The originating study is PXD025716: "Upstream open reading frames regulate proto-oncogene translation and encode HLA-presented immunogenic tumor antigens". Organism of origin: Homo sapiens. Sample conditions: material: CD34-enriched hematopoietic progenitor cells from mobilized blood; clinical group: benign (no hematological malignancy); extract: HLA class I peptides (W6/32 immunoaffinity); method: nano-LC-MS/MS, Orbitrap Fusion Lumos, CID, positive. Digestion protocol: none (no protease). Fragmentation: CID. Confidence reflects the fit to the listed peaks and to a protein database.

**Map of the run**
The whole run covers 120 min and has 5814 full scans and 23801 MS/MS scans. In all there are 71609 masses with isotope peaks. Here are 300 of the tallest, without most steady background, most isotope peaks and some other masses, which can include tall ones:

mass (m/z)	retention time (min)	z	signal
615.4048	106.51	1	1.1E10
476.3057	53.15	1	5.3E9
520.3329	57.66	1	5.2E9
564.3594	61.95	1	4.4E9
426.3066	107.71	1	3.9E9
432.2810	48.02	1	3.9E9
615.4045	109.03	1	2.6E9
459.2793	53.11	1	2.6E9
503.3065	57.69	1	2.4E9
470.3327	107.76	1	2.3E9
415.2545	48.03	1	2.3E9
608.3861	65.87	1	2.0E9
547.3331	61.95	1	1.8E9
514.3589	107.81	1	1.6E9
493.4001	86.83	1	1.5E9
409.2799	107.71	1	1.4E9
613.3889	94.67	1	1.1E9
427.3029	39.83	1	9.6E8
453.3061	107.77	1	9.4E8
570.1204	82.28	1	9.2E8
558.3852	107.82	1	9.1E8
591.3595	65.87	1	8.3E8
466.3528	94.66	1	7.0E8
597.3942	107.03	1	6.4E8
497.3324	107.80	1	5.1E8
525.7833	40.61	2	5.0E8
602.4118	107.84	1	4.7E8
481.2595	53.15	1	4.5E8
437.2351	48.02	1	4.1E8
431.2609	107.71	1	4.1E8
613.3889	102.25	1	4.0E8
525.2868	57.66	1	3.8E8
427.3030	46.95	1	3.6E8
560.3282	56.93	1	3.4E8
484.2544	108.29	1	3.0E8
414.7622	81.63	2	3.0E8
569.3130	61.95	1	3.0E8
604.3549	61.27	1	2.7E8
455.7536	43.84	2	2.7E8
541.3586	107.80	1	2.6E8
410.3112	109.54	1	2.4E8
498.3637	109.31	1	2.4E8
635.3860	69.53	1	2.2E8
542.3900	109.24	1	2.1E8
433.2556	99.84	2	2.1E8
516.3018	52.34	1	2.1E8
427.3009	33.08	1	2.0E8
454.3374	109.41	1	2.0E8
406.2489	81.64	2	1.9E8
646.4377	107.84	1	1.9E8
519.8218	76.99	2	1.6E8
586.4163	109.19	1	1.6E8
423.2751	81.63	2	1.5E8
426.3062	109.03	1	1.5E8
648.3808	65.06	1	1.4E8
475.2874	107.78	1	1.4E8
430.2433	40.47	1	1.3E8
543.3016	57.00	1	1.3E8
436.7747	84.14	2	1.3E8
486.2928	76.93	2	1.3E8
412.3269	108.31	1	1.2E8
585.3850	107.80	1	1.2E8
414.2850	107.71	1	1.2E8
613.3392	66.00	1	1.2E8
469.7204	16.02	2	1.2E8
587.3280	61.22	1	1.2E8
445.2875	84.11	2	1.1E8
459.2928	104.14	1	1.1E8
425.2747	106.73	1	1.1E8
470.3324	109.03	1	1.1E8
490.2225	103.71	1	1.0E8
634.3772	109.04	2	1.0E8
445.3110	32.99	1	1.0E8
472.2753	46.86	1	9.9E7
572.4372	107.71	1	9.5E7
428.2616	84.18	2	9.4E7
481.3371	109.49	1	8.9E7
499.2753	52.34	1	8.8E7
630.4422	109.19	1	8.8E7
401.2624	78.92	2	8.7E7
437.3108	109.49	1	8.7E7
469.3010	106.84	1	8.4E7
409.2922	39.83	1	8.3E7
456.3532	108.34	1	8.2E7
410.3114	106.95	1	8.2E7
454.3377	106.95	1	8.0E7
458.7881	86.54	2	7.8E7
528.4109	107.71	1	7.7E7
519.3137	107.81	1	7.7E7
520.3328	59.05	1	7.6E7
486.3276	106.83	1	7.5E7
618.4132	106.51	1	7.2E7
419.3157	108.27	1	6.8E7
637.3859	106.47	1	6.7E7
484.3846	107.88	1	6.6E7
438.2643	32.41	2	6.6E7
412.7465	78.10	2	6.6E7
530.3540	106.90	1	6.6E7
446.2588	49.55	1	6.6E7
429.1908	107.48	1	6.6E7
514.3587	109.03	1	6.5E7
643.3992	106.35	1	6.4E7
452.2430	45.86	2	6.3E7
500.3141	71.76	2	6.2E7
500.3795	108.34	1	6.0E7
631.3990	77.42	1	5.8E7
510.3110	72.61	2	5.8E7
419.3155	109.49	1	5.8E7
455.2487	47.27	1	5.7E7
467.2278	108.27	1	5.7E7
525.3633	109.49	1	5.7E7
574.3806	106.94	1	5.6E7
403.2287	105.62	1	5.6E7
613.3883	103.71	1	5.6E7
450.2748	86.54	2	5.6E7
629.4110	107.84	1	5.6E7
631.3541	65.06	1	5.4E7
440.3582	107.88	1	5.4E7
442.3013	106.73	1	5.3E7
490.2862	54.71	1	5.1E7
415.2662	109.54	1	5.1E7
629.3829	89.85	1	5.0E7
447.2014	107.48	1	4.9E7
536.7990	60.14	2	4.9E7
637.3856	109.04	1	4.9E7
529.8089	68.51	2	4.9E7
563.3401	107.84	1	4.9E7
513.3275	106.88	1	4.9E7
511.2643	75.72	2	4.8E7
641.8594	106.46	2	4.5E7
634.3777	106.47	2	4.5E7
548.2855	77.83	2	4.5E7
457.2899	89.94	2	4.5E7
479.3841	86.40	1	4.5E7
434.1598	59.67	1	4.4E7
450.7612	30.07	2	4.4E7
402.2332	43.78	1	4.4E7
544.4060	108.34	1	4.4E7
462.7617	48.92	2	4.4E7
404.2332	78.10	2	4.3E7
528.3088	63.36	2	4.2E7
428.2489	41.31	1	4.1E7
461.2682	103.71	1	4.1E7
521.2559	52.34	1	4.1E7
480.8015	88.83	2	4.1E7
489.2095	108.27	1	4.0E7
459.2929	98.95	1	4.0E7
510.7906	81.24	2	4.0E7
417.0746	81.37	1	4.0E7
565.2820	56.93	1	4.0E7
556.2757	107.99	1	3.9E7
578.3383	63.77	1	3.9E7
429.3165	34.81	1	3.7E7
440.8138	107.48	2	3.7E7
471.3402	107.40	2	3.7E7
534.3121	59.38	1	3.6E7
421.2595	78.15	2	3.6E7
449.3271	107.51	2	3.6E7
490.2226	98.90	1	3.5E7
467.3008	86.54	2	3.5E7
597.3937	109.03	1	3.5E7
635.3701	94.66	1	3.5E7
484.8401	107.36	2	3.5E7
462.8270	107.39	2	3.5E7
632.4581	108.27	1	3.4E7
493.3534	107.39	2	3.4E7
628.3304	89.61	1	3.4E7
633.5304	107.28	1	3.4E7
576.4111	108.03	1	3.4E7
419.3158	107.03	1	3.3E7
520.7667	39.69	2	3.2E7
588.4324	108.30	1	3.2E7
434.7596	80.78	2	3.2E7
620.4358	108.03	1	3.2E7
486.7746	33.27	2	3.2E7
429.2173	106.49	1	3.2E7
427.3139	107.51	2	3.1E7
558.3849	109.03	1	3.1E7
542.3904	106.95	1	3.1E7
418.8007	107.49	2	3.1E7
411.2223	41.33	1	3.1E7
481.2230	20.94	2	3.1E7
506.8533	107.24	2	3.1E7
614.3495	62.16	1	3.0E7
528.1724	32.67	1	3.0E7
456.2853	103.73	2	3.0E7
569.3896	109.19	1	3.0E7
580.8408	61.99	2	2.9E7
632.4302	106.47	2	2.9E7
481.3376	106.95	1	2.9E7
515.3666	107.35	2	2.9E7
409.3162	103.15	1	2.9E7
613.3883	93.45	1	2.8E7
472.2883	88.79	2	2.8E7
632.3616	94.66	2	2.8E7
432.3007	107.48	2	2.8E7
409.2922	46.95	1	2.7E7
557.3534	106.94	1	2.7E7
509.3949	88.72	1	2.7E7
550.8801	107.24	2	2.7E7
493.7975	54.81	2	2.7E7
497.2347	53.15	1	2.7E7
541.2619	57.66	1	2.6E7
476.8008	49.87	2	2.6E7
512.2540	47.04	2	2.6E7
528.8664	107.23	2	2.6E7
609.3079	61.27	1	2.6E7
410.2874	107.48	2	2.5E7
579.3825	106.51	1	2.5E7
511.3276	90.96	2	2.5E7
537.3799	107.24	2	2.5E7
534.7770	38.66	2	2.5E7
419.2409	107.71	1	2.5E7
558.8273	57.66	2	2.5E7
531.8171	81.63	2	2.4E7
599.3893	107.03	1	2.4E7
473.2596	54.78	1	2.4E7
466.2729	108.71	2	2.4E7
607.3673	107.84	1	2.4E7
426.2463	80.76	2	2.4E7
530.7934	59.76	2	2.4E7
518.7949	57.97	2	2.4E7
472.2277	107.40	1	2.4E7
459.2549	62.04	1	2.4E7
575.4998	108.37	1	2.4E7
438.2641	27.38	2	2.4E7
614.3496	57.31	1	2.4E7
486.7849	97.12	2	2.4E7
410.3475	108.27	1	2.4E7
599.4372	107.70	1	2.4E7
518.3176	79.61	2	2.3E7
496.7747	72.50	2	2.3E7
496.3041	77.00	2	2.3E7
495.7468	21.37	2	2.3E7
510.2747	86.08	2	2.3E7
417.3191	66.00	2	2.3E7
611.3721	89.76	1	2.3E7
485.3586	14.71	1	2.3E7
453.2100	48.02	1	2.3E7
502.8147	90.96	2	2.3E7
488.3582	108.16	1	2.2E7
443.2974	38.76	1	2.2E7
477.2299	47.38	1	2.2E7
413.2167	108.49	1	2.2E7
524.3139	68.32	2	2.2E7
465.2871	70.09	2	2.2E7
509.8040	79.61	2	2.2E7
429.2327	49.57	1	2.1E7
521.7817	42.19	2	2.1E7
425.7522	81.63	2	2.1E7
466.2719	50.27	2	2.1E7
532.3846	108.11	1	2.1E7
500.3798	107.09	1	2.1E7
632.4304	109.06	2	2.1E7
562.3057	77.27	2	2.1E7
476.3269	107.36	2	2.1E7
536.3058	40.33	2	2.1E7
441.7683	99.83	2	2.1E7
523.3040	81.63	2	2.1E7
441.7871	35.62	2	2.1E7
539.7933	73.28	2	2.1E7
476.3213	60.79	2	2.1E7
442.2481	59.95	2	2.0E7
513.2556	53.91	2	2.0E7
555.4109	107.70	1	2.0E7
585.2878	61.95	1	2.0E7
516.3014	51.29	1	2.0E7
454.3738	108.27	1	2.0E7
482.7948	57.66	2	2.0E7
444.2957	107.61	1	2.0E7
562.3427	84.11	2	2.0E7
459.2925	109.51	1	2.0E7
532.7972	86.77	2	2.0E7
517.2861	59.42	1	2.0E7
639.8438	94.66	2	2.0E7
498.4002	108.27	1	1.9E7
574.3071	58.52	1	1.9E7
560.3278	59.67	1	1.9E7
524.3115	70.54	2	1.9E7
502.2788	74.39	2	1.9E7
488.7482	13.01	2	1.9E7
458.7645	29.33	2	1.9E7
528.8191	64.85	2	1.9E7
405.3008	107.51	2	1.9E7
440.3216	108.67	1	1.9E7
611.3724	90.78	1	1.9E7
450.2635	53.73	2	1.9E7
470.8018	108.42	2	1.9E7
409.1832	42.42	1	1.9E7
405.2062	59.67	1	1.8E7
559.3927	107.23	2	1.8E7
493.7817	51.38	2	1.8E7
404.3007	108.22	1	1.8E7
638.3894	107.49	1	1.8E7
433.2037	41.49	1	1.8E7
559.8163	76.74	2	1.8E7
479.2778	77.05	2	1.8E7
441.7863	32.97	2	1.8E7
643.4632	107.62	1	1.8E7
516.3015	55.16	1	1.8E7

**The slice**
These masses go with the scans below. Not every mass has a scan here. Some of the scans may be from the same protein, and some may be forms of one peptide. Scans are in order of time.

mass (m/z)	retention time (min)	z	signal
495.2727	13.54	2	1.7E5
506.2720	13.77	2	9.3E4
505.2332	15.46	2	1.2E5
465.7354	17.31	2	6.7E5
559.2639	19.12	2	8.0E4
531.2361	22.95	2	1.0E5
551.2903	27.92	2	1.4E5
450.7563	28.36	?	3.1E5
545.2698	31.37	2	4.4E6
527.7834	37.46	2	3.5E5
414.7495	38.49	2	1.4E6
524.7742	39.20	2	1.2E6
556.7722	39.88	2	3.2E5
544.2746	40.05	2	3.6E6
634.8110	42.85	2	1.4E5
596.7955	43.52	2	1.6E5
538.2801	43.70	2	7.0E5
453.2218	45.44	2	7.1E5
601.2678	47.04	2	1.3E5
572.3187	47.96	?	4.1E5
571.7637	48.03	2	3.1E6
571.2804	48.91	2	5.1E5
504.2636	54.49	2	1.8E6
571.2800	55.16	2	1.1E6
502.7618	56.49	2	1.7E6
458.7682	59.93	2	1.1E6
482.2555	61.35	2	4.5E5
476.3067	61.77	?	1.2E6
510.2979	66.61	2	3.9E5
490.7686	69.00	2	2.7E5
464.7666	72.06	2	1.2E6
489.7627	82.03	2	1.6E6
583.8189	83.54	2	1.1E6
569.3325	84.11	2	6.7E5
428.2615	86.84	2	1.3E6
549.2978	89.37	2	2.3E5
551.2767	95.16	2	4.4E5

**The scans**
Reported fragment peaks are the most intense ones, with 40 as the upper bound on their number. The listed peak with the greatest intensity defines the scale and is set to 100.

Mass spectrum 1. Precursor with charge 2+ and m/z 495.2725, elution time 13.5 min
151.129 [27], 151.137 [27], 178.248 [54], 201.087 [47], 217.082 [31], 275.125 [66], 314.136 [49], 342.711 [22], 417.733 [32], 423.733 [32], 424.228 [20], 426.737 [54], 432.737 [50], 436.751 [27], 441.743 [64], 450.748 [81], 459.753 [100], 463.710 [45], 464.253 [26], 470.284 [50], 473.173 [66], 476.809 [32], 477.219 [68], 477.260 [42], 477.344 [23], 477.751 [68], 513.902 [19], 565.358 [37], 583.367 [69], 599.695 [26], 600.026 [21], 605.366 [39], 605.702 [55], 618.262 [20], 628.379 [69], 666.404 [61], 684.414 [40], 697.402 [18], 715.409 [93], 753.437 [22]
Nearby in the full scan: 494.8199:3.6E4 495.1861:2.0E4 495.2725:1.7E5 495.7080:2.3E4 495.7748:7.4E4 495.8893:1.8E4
Proposed peptides:
1. ARNKLTSEA: almost certain
Ions assigned: 201.087 y2-H2O+, 342.711 b6++, 441.743 b8-H2O++, 450.748 b8++, 459.753 y8++, 470.284 b4+, 565.358 b5-H2O+, 583.367 b5+, 666.404 b6-H2O+, 684.414 b6+, 753.437 b7-H2O+

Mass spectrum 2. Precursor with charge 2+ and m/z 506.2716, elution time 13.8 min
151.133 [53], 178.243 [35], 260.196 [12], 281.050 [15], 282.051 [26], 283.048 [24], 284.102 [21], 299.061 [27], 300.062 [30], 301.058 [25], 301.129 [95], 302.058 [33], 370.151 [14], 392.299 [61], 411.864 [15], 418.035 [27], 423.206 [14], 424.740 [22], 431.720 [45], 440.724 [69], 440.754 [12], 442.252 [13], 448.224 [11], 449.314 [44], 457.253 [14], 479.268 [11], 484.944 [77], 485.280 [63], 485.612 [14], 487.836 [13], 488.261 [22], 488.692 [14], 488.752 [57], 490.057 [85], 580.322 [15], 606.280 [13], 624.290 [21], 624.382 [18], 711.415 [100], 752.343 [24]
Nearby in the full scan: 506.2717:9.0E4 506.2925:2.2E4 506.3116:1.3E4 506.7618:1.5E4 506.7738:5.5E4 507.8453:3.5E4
Proposed peptides:
1. YHSVHQKL: almost certain
Ions assigned: 260.196 y2+, 301.129 b2+, 370.151 b3-H2O+, 424.740 y7++, 431.720 b7-H2O++, 440.724 b7++, 606.280 b5-H2O+, 624.290 b5+, 624.382 y5+, 711.415 y6+, 752.343 b6+

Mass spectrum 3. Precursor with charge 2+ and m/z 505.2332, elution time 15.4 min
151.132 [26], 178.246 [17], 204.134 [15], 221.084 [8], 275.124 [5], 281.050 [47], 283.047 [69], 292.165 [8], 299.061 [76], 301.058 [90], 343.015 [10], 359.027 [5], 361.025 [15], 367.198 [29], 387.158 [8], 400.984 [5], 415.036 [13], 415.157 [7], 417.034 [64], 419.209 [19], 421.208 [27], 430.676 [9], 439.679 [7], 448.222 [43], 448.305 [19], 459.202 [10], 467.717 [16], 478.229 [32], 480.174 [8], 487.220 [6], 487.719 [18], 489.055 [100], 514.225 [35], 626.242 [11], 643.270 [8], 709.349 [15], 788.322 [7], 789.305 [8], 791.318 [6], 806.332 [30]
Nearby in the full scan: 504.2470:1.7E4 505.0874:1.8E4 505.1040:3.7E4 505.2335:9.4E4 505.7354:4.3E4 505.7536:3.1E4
Proposed peptides:
1. GDQNVEYKG: almost certain
Ions assigned: 204.134 y2+, 367.198 y3+, 415.157 b4+, 419.209 y7++, 421.208 internal-EYK, 459.202 b8-NH3++, 467.717 b8++, 478.229 y4-H2O+, 514.225 b5+, 626.242 b6-NH3+, 643.270 b6+, 709.349 y6+, 788.322 b7-H2O+, 789.305 b7-NH3+, 806.332 b7+

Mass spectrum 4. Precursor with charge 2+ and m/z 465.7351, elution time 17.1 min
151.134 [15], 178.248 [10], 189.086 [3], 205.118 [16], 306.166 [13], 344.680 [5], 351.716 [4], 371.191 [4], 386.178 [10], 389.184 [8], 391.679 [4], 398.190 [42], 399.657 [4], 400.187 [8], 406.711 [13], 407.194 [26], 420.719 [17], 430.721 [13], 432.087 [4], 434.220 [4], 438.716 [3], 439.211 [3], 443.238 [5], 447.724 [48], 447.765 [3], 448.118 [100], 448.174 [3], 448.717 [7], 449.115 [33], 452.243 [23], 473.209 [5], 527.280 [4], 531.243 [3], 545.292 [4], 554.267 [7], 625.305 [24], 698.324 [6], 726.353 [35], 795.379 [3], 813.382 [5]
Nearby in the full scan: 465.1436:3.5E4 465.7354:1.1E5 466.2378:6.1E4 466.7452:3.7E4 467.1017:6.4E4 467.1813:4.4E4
Proposed peptides:
1. NRDPAATSV: almost certain
Ions assigned: 205.118 y2+, 306.166 y3+, 386.178 b3+, 398.190 b8-H2O++, 407.194 b8++, 527.280 y6-H2O+, 545.292 y6+, 554.267 b5+, 625.305 b6+, 726.353 b7+, 795.379 b8-H2O+, 813.382 b8+

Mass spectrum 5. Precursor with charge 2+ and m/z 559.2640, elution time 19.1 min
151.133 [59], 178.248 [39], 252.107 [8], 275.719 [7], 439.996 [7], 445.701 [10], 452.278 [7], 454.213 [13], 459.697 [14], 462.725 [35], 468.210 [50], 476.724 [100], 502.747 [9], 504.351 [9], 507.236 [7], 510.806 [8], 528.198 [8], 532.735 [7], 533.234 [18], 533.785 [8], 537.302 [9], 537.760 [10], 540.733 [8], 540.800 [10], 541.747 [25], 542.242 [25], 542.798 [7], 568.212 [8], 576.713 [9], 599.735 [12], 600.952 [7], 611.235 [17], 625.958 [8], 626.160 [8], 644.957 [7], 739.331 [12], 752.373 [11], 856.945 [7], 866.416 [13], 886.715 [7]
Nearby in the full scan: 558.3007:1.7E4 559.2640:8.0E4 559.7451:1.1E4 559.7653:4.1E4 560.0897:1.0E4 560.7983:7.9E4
Proposed peptides:
1. NHNMNKNVF: almost certain
Ions assigned: 252.107 b2+, 468.210 b8-NH3++, 476.724 b8++, 611.235 b5+, 739.331 b6+, 752.373 y6+, 866.416 y7+

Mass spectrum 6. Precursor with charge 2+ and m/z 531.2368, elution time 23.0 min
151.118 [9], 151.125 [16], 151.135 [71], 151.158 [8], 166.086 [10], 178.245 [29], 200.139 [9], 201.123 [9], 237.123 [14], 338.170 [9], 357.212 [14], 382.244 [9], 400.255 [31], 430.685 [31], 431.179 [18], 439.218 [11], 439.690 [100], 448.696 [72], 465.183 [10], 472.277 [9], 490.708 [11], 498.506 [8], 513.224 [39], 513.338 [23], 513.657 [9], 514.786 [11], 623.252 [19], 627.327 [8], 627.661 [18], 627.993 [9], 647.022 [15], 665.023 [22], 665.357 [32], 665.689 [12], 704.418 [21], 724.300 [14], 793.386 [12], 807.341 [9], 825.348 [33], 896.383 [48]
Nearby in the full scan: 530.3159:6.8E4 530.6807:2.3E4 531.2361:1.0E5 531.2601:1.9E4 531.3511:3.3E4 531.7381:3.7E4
Proposed peptides:
1. DHNQQTTAF: almost certain
Ions assigned: 166.086 y1+, 237.123 y2+, 338.170 y3+, 439.218 y4+, 439.690 b8-H2O++, 448.696 b8++, 623.252 b5+, 724.300 b6+, 807.341 b7-H2O+, 825.348 b7+, 896.383 b8+

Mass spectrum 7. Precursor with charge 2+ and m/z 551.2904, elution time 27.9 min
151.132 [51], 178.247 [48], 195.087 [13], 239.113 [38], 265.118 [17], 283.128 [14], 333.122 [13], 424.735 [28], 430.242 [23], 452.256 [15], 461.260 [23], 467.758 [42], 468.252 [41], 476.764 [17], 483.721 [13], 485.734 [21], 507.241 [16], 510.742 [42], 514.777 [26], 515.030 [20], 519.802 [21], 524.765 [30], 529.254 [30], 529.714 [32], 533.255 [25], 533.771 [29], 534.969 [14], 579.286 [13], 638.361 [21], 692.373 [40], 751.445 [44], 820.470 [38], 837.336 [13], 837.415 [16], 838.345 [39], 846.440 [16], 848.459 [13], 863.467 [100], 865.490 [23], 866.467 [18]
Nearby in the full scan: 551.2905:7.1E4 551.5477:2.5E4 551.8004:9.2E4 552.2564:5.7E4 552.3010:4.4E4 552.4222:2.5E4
Proposed peptides:
1. THAKSILNSM: almost certain
Ions assigned: 239.113 b2+, 333.122 y3-H2O+, 424.735 b8-NH3++, 467.758 b9-H2O++, 468.252 b9-NH3++, 476.764 b9++, 638.361 b6+, 751.445 b7+, 846.440 y8-NH3+, 848.459 b8-NH3+, 863.467 y8+, 865.490 b8+

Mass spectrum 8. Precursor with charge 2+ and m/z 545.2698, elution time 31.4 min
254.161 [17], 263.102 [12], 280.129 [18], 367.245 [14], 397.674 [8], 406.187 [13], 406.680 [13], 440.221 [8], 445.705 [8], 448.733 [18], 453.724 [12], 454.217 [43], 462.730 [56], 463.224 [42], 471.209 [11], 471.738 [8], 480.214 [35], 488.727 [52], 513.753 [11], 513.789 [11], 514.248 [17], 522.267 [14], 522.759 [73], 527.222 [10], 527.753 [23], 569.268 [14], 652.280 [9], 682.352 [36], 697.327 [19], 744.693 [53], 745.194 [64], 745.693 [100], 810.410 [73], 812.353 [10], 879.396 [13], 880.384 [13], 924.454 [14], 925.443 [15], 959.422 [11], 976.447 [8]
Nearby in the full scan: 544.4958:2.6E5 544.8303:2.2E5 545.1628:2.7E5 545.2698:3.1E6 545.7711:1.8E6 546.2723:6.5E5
Proposed peptides:
1. LPREGEQNF: almost certain
Ions assigned: 263.102 y2-NH3+, 280.129 y2+, 367.245 b3+, 453.724 b8-H2O++, 454.217 b8-NH3++, 462.730 b8++, 480.214 y8-NH3++, 488.727 y8++, 569.268 internal-PREGE, 682.352 b6+, 697.327 internal-PREGEQ, 810.410 b7+, 879.396 y7+, 924.454 b8+, 959.422 y8-NH3+, 976.447 y8+

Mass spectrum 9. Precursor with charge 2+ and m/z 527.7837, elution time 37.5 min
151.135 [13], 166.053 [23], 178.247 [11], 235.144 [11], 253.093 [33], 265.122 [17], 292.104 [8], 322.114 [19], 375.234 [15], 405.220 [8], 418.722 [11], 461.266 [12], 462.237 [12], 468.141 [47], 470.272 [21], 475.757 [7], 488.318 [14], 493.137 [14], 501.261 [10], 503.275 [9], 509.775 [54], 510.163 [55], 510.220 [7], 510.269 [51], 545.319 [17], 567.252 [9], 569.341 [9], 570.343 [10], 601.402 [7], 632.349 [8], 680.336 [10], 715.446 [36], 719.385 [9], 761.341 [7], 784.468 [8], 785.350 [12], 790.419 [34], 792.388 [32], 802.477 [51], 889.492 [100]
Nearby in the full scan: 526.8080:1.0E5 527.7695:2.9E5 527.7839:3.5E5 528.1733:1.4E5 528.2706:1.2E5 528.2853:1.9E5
Proposed peptides:
1. DHSNLIRSL: almost certain
Ions assigned: 253.093 b2+, 322.114 b3-H2O+, 375.234 y3+, 418.722 b7++, 461.266 y8-H2O++, 462.237 b8++, 470.272 y8++, 488.318 y4+, 567.252 b5+, 601.402 y5+, 680.336 b6+, 715.446 y6+, 784.468 y7-H2O+, 802.477 y7+
Likely co-fragmented peptide: LRFQSSAVM[Oxidation] (2+), giving 166.053 y1+, 265.122 y2+, 510.220 y5+, 545.319 b4+, 632.349 b5+, 719.385 b6+, 785.350 y7+, 790.419 b7+, 889.492 b8+

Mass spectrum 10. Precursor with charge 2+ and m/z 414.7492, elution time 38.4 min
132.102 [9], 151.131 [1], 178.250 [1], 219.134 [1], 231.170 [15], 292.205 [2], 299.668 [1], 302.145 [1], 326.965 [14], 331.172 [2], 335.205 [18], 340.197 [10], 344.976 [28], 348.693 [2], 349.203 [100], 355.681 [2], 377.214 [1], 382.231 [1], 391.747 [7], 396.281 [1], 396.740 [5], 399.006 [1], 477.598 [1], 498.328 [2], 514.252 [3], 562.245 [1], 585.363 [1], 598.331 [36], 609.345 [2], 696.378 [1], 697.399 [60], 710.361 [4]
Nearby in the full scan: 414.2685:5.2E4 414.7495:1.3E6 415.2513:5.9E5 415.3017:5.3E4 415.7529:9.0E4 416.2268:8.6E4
Proposed peptides:
1. SRSPGLVL: almost certain
Ions assigned: 132.102 y1+, 231.170 y2+, 299.668 b6++, 331.172 b3+, 340.197 b7-H2O++, 349.203 b7++, 498.328 y5+, 585.363 y6+, 598.331 b6+, 697.399 b7+

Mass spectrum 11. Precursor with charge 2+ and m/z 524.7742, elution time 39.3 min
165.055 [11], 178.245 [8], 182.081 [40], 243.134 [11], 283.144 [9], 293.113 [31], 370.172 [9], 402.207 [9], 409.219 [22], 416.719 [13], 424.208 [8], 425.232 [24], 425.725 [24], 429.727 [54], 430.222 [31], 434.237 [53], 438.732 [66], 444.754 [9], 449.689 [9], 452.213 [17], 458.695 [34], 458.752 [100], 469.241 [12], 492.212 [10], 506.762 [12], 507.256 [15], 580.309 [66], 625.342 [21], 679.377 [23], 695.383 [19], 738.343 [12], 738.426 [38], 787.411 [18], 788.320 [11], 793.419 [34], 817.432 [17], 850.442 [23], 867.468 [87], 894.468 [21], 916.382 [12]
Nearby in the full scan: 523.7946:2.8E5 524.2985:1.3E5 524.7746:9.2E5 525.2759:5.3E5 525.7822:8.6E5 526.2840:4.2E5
Proposed peptides:
1. GPTNVRIEY: almost certain
Ions assigned: 182.081 y1+, 243.134 internal-IE, 293.113 y2-H2O+, 370.172 b4+, 424.208 y3+, 425.232 b8-H2O++, 425.725 b8-NH3++, 434.237 b8++, 438.732 y7-H2O++, 452.213 b5-NH3+, 469.241 b5+, 580.309 y4+, 625.342 b6+, 679.377 y5+, 738.426 b7+, 793.419 y6+, 850.442 b8-NH3+, 867.468 b8+, 894.468 y7+

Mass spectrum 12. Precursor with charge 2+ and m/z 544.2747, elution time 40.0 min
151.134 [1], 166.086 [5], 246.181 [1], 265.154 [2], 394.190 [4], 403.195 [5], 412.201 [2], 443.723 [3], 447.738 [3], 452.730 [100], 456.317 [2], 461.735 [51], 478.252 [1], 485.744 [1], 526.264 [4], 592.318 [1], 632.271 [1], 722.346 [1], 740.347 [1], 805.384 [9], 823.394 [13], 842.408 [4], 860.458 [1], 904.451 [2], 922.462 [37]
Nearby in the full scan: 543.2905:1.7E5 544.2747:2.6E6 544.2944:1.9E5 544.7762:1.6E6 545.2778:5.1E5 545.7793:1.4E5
Proposed peptides:
1. HPIEGSTTVF: highly likely
Ions assigned: 166.086 y1+, 265.154 y2+, 403.195 b8-H2O++, 412.201 b8++, 452.730 b9-H2O++, 461.735 b9++, 722.346 b7+, 740.347 y7+, 805.384 b8-H2O+, 823.394 b8+, 904.451 b9-H2O+, 922.462 b9+

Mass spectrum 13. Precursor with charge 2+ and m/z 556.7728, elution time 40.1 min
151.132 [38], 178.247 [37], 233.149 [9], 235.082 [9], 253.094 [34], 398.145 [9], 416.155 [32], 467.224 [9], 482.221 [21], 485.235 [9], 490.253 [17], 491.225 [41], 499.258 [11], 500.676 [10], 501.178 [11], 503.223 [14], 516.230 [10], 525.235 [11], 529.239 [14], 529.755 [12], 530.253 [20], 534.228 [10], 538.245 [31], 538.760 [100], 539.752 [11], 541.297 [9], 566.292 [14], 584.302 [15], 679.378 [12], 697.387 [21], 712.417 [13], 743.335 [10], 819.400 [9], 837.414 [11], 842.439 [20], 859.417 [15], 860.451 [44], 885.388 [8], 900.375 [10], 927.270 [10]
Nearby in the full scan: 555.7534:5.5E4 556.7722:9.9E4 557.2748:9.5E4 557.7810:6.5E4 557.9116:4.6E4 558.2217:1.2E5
Proposed peptides:
1. DHYLVDHTL: almost certain
Ions assigned: 233.149 y2+, 235.082 b2-H2O+, 253.094 b2+, 398.145 b3-H2O+, 416.155 b3+, 467.224 y4-H2O+, 482.221 b8-H2O++, 485.235 y4+, 490.253 y8-H2O++, 491.225 b8++, 499.258 y8++, 529.239 b4+, 566.292 y5-H2O+, 584.302 y5+, 679.378 y6-H2O+, 697.387 y6+, 743.335 b6+, 842.439 y7-H2O+, 860.451 y7+

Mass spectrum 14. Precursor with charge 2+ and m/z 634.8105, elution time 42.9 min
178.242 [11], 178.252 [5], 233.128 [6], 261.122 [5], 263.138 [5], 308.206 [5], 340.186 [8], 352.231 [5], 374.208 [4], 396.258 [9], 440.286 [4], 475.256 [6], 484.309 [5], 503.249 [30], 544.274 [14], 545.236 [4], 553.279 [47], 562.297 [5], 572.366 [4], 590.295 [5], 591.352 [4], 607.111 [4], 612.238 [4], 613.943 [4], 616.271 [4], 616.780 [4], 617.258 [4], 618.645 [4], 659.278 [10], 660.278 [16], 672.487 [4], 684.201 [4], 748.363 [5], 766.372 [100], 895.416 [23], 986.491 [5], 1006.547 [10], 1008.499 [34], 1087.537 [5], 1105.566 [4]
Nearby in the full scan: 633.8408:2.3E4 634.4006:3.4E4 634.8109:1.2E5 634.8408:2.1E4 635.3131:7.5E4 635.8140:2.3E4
Proposed peptides:
1. YPLEPRTETY: almost certain
Ions assigned: 233.128 a2+, 261.122 b2+, 340.186 internal-PLE, 374.208 b3+, 475.256 a4+, 503.249 b4+, 544.274 b9++, 553.279 y9++, 748.363 y6-H2O+, 766.372 y6+, 895.416 y7+, 986.491 b8+, 1008.499 y8+, 1087.537 b9+

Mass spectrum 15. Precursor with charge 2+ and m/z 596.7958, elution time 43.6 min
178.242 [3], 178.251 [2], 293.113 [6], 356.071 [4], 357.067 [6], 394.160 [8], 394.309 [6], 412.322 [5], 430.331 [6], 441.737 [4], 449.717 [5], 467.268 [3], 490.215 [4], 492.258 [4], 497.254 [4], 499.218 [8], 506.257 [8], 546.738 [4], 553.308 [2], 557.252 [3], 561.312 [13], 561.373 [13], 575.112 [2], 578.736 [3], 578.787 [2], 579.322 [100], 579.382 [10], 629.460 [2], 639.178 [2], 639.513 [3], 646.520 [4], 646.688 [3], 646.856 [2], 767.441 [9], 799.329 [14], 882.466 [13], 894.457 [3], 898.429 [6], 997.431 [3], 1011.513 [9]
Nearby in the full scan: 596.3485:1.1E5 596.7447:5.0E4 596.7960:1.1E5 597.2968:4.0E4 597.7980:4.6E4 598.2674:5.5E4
Proposed peptides:
1. IPRADTLDEY: more likely than not
Ions assigned: 293.113 y2-H2O+, 441.737 b8++, 497.254 b9-H2O++, 506.257 b9++, 553.308 b5+, 767.441 b7+, 882.466 b8+, 1011.513 b9+

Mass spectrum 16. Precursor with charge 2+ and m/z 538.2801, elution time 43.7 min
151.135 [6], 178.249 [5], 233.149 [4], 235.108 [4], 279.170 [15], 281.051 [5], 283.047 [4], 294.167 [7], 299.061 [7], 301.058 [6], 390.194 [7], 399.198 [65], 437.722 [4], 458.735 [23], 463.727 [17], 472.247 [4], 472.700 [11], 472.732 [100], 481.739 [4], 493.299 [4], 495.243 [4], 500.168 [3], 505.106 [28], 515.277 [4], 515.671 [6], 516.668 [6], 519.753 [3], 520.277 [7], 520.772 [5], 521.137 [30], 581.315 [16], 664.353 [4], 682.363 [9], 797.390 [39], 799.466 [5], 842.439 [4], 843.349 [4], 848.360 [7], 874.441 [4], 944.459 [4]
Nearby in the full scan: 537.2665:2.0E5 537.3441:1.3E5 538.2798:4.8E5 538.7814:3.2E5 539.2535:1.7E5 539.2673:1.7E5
Proposed peptides:
1. HRTSVTDFL: almost certain
Ions assigned: 279.170 y2+, 294.167 b2+, 390.194 b7-H2O++, 399.198 b7++, 463.727 b8-H2O++, 472.732 b8++, 495.243 y4+, 581.315 b5+, 664.353 b6-H2O+, 682.363 b6+, 797.390 b7+, 944.459 b8+

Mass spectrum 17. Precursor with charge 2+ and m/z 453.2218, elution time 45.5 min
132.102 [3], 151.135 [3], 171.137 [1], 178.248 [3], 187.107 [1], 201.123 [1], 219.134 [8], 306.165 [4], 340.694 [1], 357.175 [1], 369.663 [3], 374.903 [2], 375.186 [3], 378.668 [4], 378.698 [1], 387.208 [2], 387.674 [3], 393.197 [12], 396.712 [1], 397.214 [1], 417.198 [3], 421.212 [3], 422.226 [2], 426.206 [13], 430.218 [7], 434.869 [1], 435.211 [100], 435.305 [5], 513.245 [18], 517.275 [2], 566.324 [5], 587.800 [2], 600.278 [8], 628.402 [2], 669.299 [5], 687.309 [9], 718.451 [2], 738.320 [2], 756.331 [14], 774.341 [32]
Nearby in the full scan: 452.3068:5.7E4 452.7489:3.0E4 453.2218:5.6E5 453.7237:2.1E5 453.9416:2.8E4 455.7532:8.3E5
Proposed peptides:
1. DHFISSSL: almost certain
Ions assigned: 132.102 y1+, 201.123 y2-H2O+, 219.134 y2+, 306.165 y3+, 375.186 y4-H2O+, 378.668 b7-H2O++, 387.674 b7++, 393.197 y4+, 513.245 b4+, 600.278 b5+, 669.299 b6-H2O+, 687.309 b6+, 756.331 b7-H2O+, 774.341 b7+

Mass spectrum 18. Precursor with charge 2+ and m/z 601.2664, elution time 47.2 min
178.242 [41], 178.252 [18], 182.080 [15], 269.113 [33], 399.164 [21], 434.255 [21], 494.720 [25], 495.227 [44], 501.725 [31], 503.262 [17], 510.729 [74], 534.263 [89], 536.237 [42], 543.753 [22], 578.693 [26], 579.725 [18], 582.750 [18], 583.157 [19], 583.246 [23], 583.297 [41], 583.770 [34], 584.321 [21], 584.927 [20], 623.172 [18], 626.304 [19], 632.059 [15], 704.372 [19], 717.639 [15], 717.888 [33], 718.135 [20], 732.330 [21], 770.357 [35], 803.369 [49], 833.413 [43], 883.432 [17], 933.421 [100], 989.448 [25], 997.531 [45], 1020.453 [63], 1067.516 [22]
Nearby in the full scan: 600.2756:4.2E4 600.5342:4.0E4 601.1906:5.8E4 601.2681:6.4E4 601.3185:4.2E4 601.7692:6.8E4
Proposed peptides:
1. DPWARGSYSY: almost certain
Ions assigned: 182.080 y1+, 269.113 y2+, 399.164 b3+, 495.227 y8++, 501.725 b9-H2O++, 510.729 b9++, 543.753 y9++, 626.304 b5+, 732.330 y6+, 770.357 b7+, 803.369 y7+, 933.421 b8+, 989.448 y8+, 1020.453 b9+

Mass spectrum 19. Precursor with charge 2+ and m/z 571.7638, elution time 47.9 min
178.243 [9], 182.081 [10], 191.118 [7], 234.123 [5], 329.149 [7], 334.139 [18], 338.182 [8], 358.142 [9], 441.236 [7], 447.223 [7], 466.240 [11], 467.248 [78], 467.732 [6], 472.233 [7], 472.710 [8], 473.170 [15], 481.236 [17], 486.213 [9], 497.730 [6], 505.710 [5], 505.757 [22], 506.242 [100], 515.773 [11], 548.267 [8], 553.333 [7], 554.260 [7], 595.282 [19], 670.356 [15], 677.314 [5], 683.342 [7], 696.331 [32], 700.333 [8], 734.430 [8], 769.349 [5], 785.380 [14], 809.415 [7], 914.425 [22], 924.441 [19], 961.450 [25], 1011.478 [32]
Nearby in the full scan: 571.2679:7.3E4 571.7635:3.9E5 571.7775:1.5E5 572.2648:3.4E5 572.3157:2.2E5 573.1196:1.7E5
Proposed peptides:
1. MPEDVKNFY: almost certain
Ions assigned: 182.081 y1+, 329.149 y2+, 358.142 b3+, 472.710 b8-NH3++, 473.170 b4+, 497.730 y8-NH3++, 506.242 y8++, 554.260 y4-NH3+, 670.356 y5+, 700.333 b6+, 785.380 y6+, 914.425 y7+, 961.450 b8+, 1011.478 y8+
Likely co-fragmented peptide: AFDLTEQRY (2+), giving 334.139 b3+, 338.182 y2+, 447.223 b4+, 466.240 y3+, 595.282 y4+, 677.314 b6+, 696.331 y5+, 809.415 y6+, 924.441 y7+

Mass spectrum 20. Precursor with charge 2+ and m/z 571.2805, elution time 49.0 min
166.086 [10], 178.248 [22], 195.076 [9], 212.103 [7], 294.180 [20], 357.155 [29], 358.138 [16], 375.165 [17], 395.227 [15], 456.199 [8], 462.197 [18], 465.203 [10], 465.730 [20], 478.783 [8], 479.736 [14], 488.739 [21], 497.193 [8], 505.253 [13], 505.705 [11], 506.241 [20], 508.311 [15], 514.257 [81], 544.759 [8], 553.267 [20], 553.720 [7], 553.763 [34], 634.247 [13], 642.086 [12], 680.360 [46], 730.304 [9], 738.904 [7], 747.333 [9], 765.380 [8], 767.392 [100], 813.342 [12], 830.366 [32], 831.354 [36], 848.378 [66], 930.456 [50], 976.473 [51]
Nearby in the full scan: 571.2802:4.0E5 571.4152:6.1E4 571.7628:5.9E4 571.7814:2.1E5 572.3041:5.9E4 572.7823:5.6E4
Proposed peptides:
1. NPYSGDLTKF: almost certain
Ions assigned: 166.086 y1+, 195.076 b2-NH3+, 212.103 b2+, 294.180 y2+, 357.155 b3-H2O+, 358.138 b3-NH3+, 375.165 b3+, 395.227 y3+, 462.197 b4+, 465.730 y8++, 479.736 b9-H2O++, 488.739 b9++, 505.253 y9-H2O++, 508.311 y4+, 514.257 y9++, 634.247 b6+, 680.360 y6+, 730.304 b7-NH3+, 747.333 b7+, 767.392 y7+, 830.366 b8-H2O+, 831.354 b8-NH3+, 848.378 b8+, 930.456 y8+, 976.473 b9+

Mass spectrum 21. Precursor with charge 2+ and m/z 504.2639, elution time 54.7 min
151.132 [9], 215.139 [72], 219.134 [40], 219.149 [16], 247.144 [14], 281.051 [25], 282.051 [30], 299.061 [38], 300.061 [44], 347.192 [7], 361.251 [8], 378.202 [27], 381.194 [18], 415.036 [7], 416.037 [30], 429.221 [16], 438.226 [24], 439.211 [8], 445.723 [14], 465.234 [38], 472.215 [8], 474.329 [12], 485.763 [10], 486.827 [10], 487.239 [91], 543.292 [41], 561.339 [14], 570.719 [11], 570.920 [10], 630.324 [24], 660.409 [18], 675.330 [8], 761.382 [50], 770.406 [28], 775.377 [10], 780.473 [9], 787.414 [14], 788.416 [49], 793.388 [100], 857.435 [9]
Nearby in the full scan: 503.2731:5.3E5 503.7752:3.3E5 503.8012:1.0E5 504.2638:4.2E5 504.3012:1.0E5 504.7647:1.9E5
Proposed peptides:
1. FVPAQSYPV: almost certain
Ions assigned: 215.139 y2+, 219.149 a2+, 247.144 b2+, 378.202 y3+, 465.234 y4+, 543.292 b5+, 630.324 b6+, 761.382 y7+, 775.377 b7-H2O+, 793.388 b7+

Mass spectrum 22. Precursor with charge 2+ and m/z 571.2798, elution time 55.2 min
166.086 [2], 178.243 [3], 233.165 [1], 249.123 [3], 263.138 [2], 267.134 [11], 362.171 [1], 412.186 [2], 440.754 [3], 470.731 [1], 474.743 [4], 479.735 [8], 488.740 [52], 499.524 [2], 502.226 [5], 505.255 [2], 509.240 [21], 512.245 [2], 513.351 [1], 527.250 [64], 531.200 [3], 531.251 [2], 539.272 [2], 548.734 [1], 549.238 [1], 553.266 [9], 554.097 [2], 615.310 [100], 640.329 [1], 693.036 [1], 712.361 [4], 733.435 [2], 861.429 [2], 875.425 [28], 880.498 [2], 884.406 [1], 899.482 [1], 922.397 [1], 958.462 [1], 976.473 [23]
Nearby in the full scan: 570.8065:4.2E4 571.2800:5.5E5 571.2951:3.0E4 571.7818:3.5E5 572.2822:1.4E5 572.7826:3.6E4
Proposed peptides:
1. TRDELPYTF: almost certain
Ions assigned: 166.086 y1+, 249.123 y2-H2O+, 267.134 y2+, 362.171 internal-PYT, 412.186 y3-H2O+, 479.735 b8-H2O++, 488.740 b8++, 502.226 b4+, 509.240 y4-H2O+, 512.245 y8-NH3++, 527.250 y4+, 615.310 b5+, 640.329 y5+, 712.361 b6+, 875.425 b7+, 884.406 y7+, 958.462 b8-H2O+, 976.473 b8+

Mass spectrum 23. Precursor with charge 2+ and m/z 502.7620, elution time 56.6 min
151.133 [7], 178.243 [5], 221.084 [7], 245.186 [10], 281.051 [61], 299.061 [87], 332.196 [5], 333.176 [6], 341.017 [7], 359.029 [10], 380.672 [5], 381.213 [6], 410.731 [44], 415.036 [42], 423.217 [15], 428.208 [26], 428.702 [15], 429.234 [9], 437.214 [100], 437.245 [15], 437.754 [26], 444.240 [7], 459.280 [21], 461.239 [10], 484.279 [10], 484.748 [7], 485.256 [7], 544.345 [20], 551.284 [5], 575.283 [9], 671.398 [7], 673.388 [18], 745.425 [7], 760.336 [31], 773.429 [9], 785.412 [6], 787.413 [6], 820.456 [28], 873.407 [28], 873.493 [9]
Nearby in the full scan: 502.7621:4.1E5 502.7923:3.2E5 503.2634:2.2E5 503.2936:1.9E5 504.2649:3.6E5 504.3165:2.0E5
Proposed peptides:
1. DRSQSWIL: highly likely
Ions assigned: 245.186 y2+, 380.672 b6++, 428.208 b7-H2O++, 428.702 b7-NH3++, 437.214 b7++, 760.336 b6+
Likely co-fragmented peptide: ALFEGKVQL (2+), giving 332.196 b3+, 461.239 b4+, 544.345 y5+, 673.388 y6+, 745.425 b7+, 820.456 y7+

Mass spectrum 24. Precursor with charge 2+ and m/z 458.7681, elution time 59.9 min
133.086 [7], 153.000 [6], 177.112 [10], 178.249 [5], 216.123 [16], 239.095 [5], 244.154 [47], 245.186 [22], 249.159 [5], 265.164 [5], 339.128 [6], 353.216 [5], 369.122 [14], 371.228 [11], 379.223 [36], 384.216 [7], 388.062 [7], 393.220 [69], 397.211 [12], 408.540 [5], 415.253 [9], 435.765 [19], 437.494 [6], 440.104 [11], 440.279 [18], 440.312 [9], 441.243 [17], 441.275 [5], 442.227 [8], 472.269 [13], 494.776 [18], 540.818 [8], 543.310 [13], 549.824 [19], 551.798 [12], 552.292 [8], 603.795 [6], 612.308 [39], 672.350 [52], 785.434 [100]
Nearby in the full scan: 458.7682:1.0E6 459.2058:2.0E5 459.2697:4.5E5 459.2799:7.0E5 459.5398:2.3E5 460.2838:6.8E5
Proposed peptides:
1. MRALAELL: highly likely
Ions assigned: 245.186 y2+, 384.216 b7-H2O++, 393.220 b7++, 472.269 b4+, 543.310 b5+, 672.350 b6+, 785.434 b7+

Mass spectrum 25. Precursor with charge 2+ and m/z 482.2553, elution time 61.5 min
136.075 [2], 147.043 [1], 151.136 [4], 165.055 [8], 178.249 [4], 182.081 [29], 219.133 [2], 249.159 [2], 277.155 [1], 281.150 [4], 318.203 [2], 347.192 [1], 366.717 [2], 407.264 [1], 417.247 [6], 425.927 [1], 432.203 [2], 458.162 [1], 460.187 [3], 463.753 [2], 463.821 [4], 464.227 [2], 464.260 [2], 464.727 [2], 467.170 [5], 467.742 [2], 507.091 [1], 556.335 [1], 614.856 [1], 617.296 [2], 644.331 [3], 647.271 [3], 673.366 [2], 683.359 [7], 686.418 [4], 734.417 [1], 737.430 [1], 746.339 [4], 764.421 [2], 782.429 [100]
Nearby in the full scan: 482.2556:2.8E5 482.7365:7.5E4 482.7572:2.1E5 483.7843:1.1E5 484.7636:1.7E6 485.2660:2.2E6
Proposed peptides:
1. LPLETEVY: highly likely
Ions assigned: 136.075 imm. Y, 182.081 y1+, 281.150 y2+, 683.359 b6+, 764.421 b7-H2O+, 782.429 b7+

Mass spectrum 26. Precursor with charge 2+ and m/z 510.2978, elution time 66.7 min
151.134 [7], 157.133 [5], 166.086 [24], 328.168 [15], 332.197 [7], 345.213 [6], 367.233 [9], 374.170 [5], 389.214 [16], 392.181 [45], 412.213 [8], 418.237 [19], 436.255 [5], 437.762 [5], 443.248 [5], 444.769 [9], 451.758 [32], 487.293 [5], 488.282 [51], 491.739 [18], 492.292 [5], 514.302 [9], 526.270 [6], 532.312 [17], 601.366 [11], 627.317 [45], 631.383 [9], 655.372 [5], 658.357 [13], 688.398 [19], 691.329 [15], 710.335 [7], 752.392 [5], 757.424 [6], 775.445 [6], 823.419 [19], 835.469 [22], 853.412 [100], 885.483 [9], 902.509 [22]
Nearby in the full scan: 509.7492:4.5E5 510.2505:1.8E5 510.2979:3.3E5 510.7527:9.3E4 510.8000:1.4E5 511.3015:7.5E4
Proposed peptides:
1. ALFSLVDRV: almost certain
Ions assigned: 157.133 a2+, 332.197 b3+, 389.214 y3+, 418.237 y7++, 443.248 b8-NH3++, 451.758 b8++, 488.282 y4+, 514.302 b5-H2O+, 532.312 b5+, 601.366 y5+, 631.383 b6+, 688.398 y6+, 835.469 y7+, 885.483 b8-NH3+, 902.509 b8+
Likely co-fragmented peptide: MPVPTTPEF (2+), giving 166.086 y1+, 328.168 b3+, 392.181 y3+, 526.270 b5+, 627.317 b6+, 691.329 y6+, 853.412 b8+

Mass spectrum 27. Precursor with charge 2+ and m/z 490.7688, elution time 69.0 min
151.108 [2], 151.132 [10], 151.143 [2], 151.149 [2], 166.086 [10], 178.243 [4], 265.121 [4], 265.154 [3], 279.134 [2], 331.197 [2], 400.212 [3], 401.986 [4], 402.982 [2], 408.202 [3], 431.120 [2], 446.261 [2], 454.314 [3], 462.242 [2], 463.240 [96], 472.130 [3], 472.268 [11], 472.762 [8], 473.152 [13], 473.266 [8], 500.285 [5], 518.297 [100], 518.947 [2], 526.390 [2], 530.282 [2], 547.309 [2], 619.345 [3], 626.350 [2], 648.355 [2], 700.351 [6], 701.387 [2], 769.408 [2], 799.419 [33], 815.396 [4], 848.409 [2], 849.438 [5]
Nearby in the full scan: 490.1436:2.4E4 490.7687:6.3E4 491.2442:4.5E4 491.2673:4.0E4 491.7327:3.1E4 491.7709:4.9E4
Proposed peptides:
1. FLTGVTTEL: highly likely
Ions assigned: 463.240 y4+, 500.285 b5-H2O+, 518.297 b5+, 619.345 b6+, 849.438 b8+

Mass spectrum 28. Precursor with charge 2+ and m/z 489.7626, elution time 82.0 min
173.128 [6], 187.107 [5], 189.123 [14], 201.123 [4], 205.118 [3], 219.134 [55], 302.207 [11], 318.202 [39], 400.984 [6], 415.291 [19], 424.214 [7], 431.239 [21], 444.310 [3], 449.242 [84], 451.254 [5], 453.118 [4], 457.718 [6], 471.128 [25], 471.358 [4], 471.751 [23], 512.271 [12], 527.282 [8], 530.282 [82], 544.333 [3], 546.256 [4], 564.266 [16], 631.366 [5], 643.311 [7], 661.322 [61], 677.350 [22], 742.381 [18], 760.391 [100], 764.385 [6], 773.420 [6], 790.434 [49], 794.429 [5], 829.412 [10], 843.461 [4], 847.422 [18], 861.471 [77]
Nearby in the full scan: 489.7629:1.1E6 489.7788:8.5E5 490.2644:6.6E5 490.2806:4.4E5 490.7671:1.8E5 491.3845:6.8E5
Proposed peptides:
1. TLSDIMVSL: almost certain
Ions assigned: 187.107 internal-VS, 201.123 y2-H2O+, 219.134 y2+, 318.202 y3+, 449.242 y4+, 512.271 b5-H2O+, 530.282 b5+, 643.311 b6-H2O+, 661.322 b6+, 677.350 y6+, 742.381 b7-H2O+, 760.391 b7+, 764.385 y7+, 829.412 b8-H2O+, 847.422 b8+
Likely co-fragmented peptide: ALYSELLAV (2+), giving 189.123 y2+, 302.207 y3+, 415.291 y4+, 544.333 y5+, 564.266 b5+, 631.366 y6+, 790.434 b7+, 794.429 y7+, 861.471 b8+

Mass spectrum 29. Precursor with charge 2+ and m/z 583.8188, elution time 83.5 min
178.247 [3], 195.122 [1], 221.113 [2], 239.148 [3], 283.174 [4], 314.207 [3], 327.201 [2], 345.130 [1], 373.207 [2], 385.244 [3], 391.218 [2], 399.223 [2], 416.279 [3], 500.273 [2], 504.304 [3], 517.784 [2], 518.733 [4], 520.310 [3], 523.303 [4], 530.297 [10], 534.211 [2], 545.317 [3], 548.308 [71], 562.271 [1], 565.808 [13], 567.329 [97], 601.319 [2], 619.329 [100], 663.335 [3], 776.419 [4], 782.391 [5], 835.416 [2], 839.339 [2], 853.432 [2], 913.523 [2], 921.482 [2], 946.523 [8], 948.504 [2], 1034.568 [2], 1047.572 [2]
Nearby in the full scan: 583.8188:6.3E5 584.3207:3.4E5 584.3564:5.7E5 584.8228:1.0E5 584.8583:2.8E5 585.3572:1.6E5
Proposed peptides:
1. SLLAYDLGLTT: almost certain
Ions assigned: 221.113 y2+, 314.207 b3+, 373.207 y4-H2O+, 385.244 b4+, 391.218 y4+, 399.223 internal-DLGL, 504.304 y5+, 520.310 a5+, 530.297 b5-H2O+, 548.308 b5+, 601.319 y6-H2O+, 619.329 y6+, 663.335 b6+, 776.419 b7+, 782.391 y7+, 835.416 y8-H2O+, 853.432 y8+, 946.523 b9+, 948.504 y9-H2O+, 1047.572 b10+

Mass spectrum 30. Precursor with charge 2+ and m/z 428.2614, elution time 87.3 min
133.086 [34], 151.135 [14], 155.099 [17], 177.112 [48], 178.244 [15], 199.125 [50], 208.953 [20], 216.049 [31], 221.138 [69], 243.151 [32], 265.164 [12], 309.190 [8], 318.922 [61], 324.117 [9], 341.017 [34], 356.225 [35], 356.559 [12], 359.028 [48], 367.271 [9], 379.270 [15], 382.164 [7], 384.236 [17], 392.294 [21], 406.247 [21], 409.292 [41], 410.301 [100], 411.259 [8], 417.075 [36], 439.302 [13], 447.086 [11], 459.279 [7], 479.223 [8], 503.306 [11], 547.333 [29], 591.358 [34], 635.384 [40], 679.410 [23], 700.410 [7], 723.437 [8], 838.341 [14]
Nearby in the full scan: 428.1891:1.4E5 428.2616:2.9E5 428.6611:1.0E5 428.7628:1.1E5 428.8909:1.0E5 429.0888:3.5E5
Proposed peptides: unassigned

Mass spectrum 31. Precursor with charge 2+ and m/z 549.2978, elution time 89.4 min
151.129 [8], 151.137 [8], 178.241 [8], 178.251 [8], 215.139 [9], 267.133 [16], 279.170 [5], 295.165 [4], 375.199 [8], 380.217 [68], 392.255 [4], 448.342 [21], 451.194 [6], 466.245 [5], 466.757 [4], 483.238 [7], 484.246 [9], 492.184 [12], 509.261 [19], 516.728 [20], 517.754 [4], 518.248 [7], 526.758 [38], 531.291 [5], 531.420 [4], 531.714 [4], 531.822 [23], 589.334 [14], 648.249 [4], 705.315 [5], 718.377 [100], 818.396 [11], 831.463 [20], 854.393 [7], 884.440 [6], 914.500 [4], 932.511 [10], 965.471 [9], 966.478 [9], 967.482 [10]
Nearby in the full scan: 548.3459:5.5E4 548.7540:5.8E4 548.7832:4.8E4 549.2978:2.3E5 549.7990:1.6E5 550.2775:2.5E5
Proposed peptides:
1. FLSQLEITF: more likely than not
2. FLTNLELTF: less likely
More than one peptide fits the precursor and some of the fragments.
Ions assigned for the leading candidate: 215.139 internal-IT, 267.133 y2+, 380.217 y3+, 509.261 y4+, 589.334 b5+, 718.377 b6+, 831.463 b7+, 914.500 b8-H2O+, 932.511 b8+

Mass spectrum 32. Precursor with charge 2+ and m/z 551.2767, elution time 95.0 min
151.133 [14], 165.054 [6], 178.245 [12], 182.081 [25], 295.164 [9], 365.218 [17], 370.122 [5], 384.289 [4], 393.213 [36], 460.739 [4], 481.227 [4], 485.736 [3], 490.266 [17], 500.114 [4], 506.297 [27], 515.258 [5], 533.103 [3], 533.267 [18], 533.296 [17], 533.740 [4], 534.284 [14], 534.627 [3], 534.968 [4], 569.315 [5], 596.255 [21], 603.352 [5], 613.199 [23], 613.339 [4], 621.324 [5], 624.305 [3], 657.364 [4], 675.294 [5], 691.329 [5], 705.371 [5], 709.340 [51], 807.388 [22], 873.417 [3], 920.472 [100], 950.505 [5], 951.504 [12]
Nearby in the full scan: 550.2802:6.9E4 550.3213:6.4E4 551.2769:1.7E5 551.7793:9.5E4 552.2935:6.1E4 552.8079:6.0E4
Proposed peptides:
1. [Gln->pyro-Glu]-QPAIIDGELY: almost certain
Ions assigned: 182.081 y1+, 295.164 y2+, 365.218 a4+, 393.213 b4+, 481.227 y4+, 506.297 b5+, 596.255 y5+, 621.324 b6+, 691.329 y6-H2O+, 709.340 y6+, 807.388 b8+, 920.472 b9+

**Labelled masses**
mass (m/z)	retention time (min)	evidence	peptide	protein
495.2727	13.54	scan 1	ARNKLTSEA	MNDA
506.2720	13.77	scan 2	YHSVHQKL	BBS2
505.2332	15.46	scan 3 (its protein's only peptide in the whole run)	GDQNVEYKG	FHL1 (rests on one peptide)
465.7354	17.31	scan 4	NRDPAATSV	UBE2C
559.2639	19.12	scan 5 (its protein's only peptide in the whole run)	NHNMNKNVF	DLGAP5 (rests on one peptide)
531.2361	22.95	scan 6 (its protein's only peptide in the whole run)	DHNQQTTAF	PLEKHA7 (rests on one peptide)
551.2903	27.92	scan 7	THAKSILNSM	KLHL12
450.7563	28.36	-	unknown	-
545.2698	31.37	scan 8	LPREGEQNF	NCKAP1L
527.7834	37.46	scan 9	DHSNLIRSL	BBS2
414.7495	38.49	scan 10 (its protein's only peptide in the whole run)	SRSPGLVL	TYSND1 (rests on one peptide)
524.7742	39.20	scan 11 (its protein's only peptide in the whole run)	GPTNVRIEY	CISH (rests on one peptide)
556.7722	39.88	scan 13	DHYLVDHTL	FASN
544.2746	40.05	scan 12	HPIEGSTTVF	FASN
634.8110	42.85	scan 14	YPLEPRTETY	UNC13D
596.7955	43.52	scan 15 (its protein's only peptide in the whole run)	IPRADTLDEY (uncertain)	LSM1, if the peptide is right (rests on one peptide)
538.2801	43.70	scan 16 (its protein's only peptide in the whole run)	HRTSVTDFL	FTSJ3 (rests on one peptide)
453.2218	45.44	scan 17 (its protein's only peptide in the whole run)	DHFISSSL	SMG1 (rests on one peptide)
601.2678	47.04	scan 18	DPWARGSYSY	KDM1A
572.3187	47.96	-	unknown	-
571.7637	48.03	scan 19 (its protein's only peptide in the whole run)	MPEDVKNFY	TPGS2 (rests on one peptide)
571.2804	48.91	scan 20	NPYSGDLTKF	UBAP2L
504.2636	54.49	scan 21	FVPAQSYPV	NUMB
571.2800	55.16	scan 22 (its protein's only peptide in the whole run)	TRDELPYTF	NOP14 (rests on one peptide)
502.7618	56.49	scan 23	DRSQSWIL	TEX10
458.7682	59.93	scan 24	MRALAELL	NCKAP1L
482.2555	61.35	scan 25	LPLETEVY	PRAM1
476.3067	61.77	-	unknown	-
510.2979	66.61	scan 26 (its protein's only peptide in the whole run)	ALFSLVDRV	NPR3 (rests on one peptide)
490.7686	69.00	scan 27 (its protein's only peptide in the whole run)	FLTGVTTEL	ZNF518A (rests on one peptide)
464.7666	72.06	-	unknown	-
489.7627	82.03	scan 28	TLSDIMVSL	TEX10
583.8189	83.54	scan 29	SLLAYDLGLTT	MNDA
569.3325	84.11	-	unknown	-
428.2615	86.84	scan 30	unknown	-
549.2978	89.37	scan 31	FLSQLEITF (uncertain)	ABCE1, if the peptide is right
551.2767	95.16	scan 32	[Gln->pyro-Glu]-QPAIIDGELY	NUDC

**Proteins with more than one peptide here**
- Scans 1 and 29: 2 peptides of Myeloid cell nuclear differentiation antigen (MNDA, P41218). These scans cover residues 27-37 and 118-126 of its 407 residues.
- Scans 2 and 9: 2 peptides of BBSome complex member BBS2 (BBS2, Q9BXC9). These scans cover residues 603-610 and 616-624 of its 721 residues.
- Scans 8 and 24: 2 peptides of Nck-associated protein 1-like (NCKAP1L, P55160). These scans cover residues 818-826 and 837-844 of its 1127 residues.
- Scans 12 and 13: 2 peptides of Fatty acid synthase (FASN, P49327). These scans cover residues 872-880 and 2248-2257 of its 2511 residues.
- Scans 23 and 28: 2 peptides of Testis-expressed protein 10 (TEX10, Q9NXF1). These scans cover residues 203-210 and 436-444 of its 929 residues.